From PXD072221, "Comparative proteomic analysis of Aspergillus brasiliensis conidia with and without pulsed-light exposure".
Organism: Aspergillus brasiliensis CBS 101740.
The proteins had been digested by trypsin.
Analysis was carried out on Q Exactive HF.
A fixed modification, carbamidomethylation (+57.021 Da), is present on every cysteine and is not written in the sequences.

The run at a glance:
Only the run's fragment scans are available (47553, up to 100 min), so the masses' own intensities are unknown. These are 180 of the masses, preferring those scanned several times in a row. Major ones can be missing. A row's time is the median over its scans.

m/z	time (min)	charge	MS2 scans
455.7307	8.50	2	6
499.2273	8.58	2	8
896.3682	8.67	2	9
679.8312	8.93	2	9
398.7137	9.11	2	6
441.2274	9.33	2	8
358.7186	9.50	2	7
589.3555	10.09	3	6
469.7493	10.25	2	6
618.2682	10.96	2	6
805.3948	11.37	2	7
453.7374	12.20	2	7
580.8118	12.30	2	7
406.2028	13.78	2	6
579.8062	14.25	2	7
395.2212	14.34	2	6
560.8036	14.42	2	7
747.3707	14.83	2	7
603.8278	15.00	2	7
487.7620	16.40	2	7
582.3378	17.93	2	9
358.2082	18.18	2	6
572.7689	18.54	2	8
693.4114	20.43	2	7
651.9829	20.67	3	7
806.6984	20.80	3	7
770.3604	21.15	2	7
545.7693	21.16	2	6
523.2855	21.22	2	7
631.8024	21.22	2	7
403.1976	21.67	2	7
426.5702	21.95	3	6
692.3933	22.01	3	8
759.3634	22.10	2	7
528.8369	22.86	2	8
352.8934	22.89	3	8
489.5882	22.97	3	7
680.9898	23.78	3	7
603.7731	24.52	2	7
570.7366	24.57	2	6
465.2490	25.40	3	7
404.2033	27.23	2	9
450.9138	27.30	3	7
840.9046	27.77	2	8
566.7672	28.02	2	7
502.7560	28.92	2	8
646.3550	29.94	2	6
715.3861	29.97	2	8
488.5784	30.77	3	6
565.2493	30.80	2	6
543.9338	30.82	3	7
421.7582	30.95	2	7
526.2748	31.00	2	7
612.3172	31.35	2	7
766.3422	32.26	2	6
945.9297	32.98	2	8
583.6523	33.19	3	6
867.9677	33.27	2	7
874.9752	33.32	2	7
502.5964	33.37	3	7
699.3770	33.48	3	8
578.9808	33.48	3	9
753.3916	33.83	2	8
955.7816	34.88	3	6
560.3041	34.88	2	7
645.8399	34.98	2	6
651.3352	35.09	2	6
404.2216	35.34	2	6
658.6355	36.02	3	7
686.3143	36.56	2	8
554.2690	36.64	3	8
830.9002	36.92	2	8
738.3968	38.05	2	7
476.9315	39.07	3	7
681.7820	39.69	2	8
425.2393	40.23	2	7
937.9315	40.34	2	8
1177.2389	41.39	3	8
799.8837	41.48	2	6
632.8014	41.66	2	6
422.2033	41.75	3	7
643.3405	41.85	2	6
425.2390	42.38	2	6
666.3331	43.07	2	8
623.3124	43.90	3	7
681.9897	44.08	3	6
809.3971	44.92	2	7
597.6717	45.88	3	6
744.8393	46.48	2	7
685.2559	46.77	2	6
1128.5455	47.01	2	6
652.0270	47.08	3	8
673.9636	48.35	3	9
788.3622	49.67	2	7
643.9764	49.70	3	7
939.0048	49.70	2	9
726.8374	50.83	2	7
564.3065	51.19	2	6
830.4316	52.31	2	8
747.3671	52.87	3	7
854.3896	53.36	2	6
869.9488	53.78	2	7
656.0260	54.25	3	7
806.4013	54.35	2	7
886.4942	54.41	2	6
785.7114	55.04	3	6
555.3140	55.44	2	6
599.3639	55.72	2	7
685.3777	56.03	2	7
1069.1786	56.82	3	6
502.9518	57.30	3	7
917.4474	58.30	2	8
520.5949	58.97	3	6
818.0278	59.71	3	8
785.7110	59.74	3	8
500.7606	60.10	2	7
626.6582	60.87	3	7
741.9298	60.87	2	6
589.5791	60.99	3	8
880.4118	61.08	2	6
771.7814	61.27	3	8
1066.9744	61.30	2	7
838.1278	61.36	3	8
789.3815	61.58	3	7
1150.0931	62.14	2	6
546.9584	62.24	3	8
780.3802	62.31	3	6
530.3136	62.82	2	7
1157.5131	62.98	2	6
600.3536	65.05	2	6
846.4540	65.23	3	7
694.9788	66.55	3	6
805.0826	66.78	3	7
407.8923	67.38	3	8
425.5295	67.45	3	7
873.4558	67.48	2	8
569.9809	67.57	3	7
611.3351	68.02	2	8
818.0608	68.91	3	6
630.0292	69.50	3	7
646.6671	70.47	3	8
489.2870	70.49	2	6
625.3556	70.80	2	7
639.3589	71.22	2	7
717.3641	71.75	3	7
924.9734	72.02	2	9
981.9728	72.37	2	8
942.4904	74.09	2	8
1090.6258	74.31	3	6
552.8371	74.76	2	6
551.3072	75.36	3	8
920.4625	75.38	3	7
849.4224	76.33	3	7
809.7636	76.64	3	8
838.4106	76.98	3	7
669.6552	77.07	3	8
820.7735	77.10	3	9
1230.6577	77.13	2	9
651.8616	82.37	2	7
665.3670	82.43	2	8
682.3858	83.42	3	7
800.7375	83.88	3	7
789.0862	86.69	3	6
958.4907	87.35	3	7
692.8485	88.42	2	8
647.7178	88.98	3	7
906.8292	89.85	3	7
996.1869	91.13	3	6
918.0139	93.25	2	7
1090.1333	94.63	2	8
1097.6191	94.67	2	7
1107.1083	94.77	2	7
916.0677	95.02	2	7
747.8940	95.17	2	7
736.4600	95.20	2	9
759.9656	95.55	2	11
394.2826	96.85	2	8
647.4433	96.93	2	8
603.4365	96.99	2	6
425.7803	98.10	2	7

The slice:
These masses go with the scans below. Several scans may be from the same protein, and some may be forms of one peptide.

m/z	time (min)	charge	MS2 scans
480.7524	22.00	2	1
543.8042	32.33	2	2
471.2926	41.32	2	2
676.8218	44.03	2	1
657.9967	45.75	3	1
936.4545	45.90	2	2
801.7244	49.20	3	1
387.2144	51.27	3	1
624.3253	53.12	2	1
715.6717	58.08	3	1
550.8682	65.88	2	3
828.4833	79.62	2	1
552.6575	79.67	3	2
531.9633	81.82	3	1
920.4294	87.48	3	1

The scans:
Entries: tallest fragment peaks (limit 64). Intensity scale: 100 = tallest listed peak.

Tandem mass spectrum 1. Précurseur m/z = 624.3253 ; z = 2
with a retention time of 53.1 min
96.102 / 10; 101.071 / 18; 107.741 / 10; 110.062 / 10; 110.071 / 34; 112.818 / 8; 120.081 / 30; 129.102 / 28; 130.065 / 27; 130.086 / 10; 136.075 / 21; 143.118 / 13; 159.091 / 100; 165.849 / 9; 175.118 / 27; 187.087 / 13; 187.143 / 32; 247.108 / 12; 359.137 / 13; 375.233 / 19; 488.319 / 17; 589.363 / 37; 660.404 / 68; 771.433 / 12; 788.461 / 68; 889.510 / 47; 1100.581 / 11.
Fragment assignments: [(101.071, "immonium Q"), (159.091, "immonium W"), (175.118, "y1"), (359.137, "b3"), (375.233, "y3"), (488.319, "y4"), (589.363, "y5"), (660.404, "y6"), (771.433, "y7-17"), (788.461, "y7"), (889.510, "y8")]
Sequence: GDWTQATILSR (prob. 0.99)

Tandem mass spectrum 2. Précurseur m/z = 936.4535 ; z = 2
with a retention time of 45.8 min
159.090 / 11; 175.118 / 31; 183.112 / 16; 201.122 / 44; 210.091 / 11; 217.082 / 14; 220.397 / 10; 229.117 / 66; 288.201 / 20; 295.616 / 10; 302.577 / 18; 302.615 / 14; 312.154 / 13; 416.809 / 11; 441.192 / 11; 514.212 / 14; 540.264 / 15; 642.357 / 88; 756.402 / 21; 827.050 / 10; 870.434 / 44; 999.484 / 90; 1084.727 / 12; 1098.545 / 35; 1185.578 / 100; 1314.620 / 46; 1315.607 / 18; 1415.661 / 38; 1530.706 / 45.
Fragment assignments: [(175.118, "y1"), (201.122, "a2"), (217.082, "internal DT"), (229.117, "b2"), (288.201, "y2"), (540.264, "b5-18"), (642.357, "y5"), (756.402, "y6"), (870.434, "y7"), (999.484, "y8"), (1098.545, "y9"), (1185.578, "y10"), (1314.620, "y11"), (1415.661, "y12"), (1530.706, "y13")]
Sequence: EVLDTESVENNPEQLR (prob. 0.99)

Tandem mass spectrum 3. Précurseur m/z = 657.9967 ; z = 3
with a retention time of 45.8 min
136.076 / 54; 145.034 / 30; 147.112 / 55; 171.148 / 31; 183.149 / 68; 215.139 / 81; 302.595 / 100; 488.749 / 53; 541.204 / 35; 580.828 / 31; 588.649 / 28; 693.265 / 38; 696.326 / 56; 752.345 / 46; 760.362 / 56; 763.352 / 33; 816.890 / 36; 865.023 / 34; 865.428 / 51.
Fragment assignments: [(147.112, "y1"), (215.139, "a2"), (488.749, "y8^2+"), (696.326, "y12^2+"), (760.362, "y13^2+"), (816.890, "y14^2+"), (865.428, "y15^2+")]
Sequence: ELPIQNVSDEREALCAK (prob. 0.90)

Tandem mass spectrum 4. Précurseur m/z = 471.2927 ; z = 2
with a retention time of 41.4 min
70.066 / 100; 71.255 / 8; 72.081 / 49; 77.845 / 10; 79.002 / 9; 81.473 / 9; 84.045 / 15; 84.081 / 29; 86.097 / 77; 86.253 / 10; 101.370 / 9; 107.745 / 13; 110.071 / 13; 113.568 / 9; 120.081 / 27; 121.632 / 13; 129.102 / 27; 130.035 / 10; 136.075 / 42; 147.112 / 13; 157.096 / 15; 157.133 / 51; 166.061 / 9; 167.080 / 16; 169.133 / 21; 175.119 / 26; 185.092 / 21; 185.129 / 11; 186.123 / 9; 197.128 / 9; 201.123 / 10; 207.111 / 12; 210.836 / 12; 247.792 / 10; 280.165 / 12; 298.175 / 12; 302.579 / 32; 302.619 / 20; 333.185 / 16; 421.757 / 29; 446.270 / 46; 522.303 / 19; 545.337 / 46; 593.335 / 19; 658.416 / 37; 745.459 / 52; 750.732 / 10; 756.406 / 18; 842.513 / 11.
Fragment assignments: [(70.066, "immonium P"), (72.081, "immonium V"), (86.097, "immonium L/I"), (157.096, "internal PS-28"), (167.080, "internal PS-18"), (169.133, "a2"), (175.119, "y1"), (185.092, "internal PS"), (197.128, "b2"), (201.123, "internal SL"), (280.165, "internal PSL-18"), (298.175, "internal PSL"), (333.185, "y3"), (421.757, "y8^2+"), (446.270, "y4"), (545.337, "y5"), (658.416, "y6"), (745.459, "y7"), (842.513, "y8")]
Sequence: VPSLVISAR (prob. 0.99)

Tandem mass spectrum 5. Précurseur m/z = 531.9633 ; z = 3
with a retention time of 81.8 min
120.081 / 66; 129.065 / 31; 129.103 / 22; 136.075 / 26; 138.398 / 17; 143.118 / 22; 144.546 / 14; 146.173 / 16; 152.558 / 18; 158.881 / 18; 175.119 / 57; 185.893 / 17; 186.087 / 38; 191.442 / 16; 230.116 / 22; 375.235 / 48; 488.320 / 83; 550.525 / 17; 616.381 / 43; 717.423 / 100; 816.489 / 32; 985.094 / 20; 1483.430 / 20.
Fragment assignments: [(120.081, "immonium F"), (129.065, "b2"), (175.119, "y1"), (186.087, "b3"), (230.116, "internal TQ"), (375.235, "y3"), (488.320, "y4"), (616.381, "y5"), (717.423, "y6"), (816.489, "y7")]
Sequence: GAGQFFGLVTQLTVR (prob. 0.99)

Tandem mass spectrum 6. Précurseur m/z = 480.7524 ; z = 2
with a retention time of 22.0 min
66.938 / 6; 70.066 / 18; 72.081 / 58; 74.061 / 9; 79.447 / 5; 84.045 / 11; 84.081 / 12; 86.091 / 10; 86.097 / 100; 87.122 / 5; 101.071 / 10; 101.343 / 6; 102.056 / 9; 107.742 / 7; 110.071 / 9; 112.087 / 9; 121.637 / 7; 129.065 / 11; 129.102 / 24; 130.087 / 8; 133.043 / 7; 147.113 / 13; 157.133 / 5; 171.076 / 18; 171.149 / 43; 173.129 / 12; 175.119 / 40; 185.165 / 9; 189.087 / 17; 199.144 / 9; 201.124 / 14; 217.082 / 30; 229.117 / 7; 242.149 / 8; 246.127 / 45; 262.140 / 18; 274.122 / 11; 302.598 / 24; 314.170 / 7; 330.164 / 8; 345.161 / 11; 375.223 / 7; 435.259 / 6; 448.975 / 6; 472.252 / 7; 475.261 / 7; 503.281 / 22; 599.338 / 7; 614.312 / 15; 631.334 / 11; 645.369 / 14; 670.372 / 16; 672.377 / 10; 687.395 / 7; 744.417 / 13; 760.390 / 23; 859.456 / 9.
Fragment assignments: [(74.061, "a1"), (84.045, "immonium Q-17"), (84.081, "immonium K-17"), (86.097, "immonium L/I"), (101.071, "immonium Q"), (129.102, "y1-18"), (130.087, "y1-17"), (147.113, "y1"), (189.087, "a2"), (217.082, "b2"), (242.149, "internal GAI"), (262.140, "y2"), (330.164, "b3"), (375.223, "y3"), (503.281, "y5"), (614.312, "y6-17"), (631.334, "y6"), (744.417, "y7"), (859.456, "y8")]
Sequence: TDIQGAIDK (prob. 0.99)

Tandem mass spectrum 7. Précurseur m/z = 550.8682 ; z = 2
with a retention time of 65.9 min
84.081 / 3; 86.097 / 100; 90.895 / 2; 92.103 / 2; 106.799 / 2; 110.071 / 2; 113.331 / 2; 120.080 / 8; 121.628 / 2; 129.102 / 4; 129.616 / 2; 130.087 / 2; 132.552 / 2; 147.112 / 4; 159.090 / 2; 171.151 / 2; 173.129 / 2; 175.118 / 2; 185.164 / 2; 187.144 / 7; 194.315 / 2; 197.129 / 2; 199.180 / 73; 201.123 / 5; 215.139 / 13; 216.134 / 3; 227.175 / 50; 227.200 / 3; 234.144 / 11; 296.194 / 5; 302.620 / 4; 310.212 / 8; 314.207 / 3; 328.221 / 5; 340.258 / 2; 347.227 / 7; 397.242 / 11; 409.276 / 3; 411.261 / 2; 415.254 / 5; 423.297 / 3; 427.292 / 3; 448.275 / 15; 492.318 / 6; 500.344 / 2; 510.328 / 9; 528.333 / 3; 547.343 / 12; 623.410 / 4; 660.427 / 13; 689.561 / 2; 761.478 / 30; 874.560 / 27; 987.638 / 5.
Fragment assignments: [(84.081, "immonium K-17"), (86.097, "immonium L/I"), (129.102, "y1-18"), (130.087, "y1-17"), (147.112, "y1"), (173.129, "internal VT-28"), (187.144, "internal IT-28"), (197.129, "internal IT-18"), (199.180, "a2"), (201.123, "internal VT"), (215.139, "internal IT"), (216.134, "y2-18"), (227.175, "b2"), (234.144, "y2"), (296.194, "internal TIV-18"), (310.212, "internal LIT-18"), (314.207, "internal TIV"), (328.221, "internal LIT"), (340.258, "b3"), (347.227, "y3"), (415.254, "internal TIVT"), (423.297, "b4-18"), (427.292, "internal ITIV"), (448.275, "y4"), (547.343, "y5"), (660.427, "y6"), (761.478, "y7"), (874.560, "y8"), (987.638, "y9")]
Sequence: ILITIVTISK (prob. 0.99)

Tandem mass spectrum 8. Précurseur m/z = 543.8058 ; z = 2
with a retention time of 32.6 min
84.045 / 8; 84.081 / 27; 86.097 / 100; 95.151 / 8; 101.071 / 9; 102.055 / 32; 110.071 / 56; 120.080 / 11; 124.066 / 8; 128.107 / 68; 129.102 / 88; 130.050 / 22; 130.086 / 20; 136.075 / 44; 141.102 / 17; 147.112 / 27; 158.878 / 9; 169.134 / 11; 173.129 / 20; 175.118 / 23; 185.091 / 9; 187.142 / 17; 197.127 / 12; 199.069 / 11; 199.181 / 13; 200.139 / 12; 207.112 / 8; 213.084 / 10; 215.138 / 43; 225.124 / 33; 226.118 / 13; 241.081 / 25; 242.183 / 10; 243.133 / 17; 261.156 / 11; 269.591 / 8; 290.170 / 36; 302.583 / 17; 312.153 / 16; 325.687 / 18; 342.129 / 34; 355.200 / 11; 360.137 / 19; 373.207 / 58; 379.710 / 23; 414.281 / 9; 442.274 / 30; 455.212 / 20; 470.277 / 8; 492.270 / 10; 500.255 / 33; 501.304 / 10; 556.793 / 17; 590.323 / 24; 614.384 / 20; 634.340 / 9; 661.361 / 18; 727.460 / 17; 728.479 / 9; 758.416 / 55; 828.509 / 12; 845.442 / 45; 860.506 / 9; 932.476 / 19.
Fragment assignments: [(84.045, "immonium E-18"), (84.081, "immonium K-17"), (86.097, "immonium L/I"), (102.055, "a1"), (129.102, "y1-18"), (130.050, "b1"), (130.086, "y1-17"), (147.112, "y1"), (241.081, "b2-18"), (342.129, "b3-18"), (355.200, "y3-18"), (360.137, "b3"), (373.207, "y3"), (455.212, "b4-18"), (470.277, "y8-18^2+"), (501.304, "y4"), (614.384, "y5"), (727.460, "y6"), (828.509, "y7")]
Sequence: [Acetyl]-SETLLKPEK (prob. 0.99)

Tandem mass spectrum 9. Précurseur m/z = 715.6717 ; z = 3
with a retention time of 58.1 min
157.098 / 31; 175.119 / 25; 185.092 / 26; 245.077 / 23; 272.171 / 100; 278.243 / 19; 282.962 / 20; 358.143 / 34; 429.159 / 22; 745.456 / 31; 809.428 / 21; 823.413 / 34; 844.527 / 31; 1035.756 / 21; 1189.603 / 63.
Fragment assignments: [(157.098, "a2"), (175.119, "y1"), (185.092, "b2"), (245.077, "internal DE"), (358.143, "internal PME"), (429.159, "b4"), (745.456, "y6"), (823.413, "y14^2+"), (844.527, "y7"), (1189.603, "y10")]
Sequence: SPDEAPMEVDDDVTDLKLR (prob. 0.90)

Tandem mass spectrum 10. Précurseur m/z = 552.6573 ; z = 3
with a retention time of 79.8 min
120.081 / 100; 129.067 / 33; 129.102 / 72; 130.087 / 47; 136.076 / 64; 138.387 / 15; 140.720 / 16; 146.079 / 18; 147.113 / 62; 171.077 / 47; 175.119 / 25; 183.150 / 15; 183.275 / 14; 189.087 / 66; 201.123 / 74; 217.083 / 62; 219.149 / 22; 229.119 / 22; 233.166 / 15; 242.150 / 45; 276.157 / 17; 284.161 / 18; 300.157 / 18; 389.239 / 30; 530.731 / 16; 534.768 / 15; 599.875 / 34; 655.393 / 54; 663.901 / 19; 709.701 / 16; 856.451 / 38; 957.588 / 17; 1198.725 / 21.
Relative to scan 6, the neutral mass is about 695.46 Da heavier. Shared peaks include that scan's b2 and y1. Moved by the same mass: that scan's y2 to 957.588 (y8 here), y5 to 1198.725 (y11 here).
Fragment assignments: [(129.102, "y1-18"), (130.087, "y1-17"), (147.113, "y1"), (189.087, "a2"), (217.083, "b2"), (242.150, "internal GAI"), (276.157, "y2"), (300.157, "internal AID"), (389.239, "y3"), (599.875, "y11^2+"), (655.393, "y12-17^2+"), (663.901, "y12^2+"), (957.588, "y8"), (1198.725, "y11")]
Sequence: TDIQGAIDKLLVLEK (prob. 0.99)

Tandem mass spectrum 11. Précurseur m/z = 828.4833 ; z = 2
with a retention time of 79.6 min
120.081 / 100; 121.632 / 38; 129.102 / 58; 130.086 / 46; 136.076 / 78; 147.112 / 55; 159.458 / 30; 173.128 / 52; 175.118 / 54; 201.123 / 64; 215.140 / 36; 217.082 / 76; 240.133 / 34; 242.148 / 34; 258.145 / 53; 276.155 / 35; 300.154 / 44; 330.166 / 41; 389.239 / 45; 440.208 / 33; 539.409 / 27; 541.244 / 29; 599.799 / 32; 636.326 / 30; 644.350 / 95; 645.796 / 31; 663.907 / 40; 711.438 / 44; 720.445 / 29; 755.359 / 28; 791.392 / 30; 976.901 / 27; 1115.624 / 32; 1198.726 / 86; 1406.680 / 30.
Same neutral mass as scan 10, at another charge and at about the same time. The peaks in common include that scan's b2, y1, y2, y3 and y12^2+.
Fragment assignments: [(129.102, "y1-18"), (130.086, "y1-17"), (147.112, "y1"), (217.082, "b2"), (242.148, "internal GAI"), (258.145, "y2-18"), (276.155, "y2"), (300.154, "internal AID"), (330.166, "b3"), (389.239, "y3"), (663.907, "y12^2+"), (711.438, "y13-18^2+"), (720.445, "y13^2+")]
Sequence: TDIQGAIDKLLVLEK (prob. 0.90)

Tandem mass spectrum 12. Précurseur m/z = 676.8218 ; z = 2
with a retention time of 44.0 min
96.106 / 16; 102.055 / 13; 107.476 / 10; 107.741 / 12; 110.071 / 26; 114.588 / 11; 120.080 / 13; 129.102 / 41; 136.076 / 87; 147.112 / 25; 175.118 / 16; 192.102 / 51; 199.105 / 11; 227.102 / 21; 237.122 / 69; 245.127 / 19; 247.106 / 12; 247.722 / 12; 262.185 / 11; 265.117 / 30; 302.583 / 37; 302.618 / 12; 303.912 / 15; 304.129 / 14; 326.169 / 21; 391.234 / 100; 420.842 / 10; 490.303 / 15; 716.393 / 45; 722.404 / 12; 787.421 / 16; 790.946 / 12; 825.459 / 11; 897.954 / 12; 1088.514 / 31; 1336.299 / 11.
Fragment assignments: [(102.055, "immonium E"), (120.080, "immonium F"), (129.102, "y1-18"), (136.076, "immonium Y"), (147.112, "y1"), (199.105, "internal PE-28"), (227.102, "internal PE"), (237.122, "a2"), (245.127, "internal PF"), (247.106, "b2-18"), (265.117, "b2"), (304.129, "b3-18"), (326.169, "internal PEV"), (391.234, "y3"), (490.303, "y4"), (716.393, "y6"), (787.421, "y7"), (1088.514, "y10")]
Sequence: YTGDEAPEVPFK (prob. 0.99)

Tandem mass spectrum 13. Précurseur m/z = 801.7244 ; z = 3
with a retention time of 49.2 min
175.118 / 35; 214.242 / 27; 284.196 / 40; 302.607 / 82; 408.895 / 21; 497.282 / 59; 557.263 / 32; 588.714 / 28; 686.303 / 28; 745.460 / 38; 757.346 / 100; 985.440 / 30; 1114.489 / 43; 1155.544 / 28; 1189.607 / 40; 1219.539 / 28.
Fragment assignments: [(175.118, "y1"), (557.263, "b5"), (686.303, "b6"), (745.460, "y6"), (757.346, "b7"), (985.440, "b9"), (1114.489, "b10"), (1189.607, "y10")]
Sequence: TRSPDEAPMEVDDDVTDLKLR isolated at M+1 (prob. 0.90)

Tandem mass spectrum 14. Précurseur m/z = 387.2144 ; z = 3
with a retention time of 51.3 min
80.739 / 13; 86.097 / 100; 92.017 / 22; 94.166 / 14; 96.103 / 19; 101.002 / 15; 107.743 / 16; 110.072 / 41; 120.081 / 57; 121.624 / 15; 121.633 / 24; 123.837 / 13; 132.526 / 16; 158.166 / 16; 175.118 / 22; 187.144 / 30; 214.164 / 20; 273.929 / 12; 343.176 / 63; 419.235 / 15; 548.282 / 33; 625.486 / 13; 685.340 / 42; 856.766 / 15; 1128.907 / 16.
Fragment assignments: [(86.097, "immonium L/I"), (110.072, "immonium H"), (120.081, "immonium F"), (175.118, "y1"), (343.176, "y5^2+"), (419.235, "y3"), (548.282, "y4"), (685.340, "y5")]
Sequence: LFTIHELMR (prob. 0.99)

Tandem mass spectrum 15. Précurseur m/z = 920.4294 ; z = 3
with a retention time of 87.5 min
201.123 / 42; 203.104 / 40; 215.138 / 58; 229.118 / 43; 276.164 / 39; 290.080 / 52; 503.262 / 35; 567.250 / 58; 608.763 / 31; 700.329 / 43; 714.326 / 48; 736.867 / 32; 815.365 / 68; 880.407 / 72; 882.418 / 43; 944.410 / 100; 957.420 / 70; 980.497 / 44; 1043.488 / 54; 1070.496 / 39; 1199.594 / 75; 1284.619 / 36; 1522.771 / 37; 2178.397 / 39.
Fragment assignments: [(201.123, "internal DL-28"), (229.118, "internal DL"), (276.164, "y2"), (290.080, "internal CE"), (567.250, "y5"), (700.329, "b7"), (714.326, "y6"), (815.365, "y7"), (880.407, "y8-64"), (944.410, "y8"), (957.420, "b10"), (1043.488, "y9"), (1070.496, "b11"), (1284.619, "y11")]
Sequence: TQGDLNAAADILCELQVETFGSM[Oxidation]TR isolated at M+3 (prob. 0.80); else TQGDLNAAADILCELQ[Deamidated]VETFGSM[Oxidation]TR isolated at M+2 (prob. 0.10)

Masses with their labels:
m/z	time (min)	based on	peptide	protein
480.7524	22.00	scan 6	TDIQGAIDK	PCI domain-containing protein (A0A1L9V2S8)
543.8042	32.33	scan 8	[Acetyl]-SETLLKPEK	PCI domain-containing protein (A0A1L9V2S8)
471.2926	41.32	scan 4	VPSLVISAR	FAD-binding PCMH-type domain-containing protein (A0A1L9U9V7)
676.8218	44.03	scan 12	YTGDEAPEVPFK	FAD-binding PCMH-type domain-containing protein (A0A1L9U9V7)
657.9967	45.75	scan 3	ELPIQNVSDEREALCAK	FAD-binding PCMH-type domain-containing protein (A0A1L9U9V7)
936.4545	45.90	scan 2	EVLDTESVENNPEQLR	PCI domain-containing protein (A0A1L9V2S8)
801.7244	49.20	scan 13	TRSPDEAPMEVDDDVTDLKLR isolated at M+1	PCI domain-containing protein (A0A1L9V2S8)
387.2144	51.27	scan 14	LFTIHELMR	PCI domain-containing protein (A0A1L9V2S8)
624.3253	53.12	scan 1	GDWTQATILSR	PCI domain-containing protein (A0A1L9V2S8)
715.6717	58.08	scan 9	SPDEAPMEVDDDVTDLKLR	PCI domain-containing protein (A0A1L9V2S8)
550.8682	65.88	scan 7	ILITIVTISK	PCI domain-containing protein (A0A1L9V2S8)
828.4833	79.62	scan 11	TDIQGAIDKLLVLEK	PCI domain-containing protein (A0A1L9V2S8)
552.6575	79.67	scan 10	TDIQGAIDKLLVLEK	PCI domain-containing protein (A0A1L9V2S8)
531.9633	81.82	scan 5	GAGQFFGLVTQLTVR	FAD-binding PCMH-type domain-containing protein (A0A1L9U9V7)
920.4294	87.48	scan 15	TQGDLNAAADILCELQVETFGSM[Oxidation]TR isolated at M+3 (uncertain)	PCI domain-containing protein (A0A1L9V2S8)

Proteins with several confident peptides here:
- Scans 1, 2, 6, 7, 8, 9, 10, 11, 13, 14 and 15: 10 peptides of PCI domain-containing protein (ASPBRDRAFT_114670, A0A1L9V2S8). These scans cover residues 2-10, 29-43, 57-66, 146-170, 188-198, 229-249, 273-288 and 332-340 of its 488 residues.
- Scans 3, 4, 5 and 12: 4 peptides of FAD-binding PCMH-type domain-containing protein (ASPBRDRAFT_46593, A0A1L9U9V7). These scans cover residues 193-207, 265-285 and 299-315 of its 466 residues.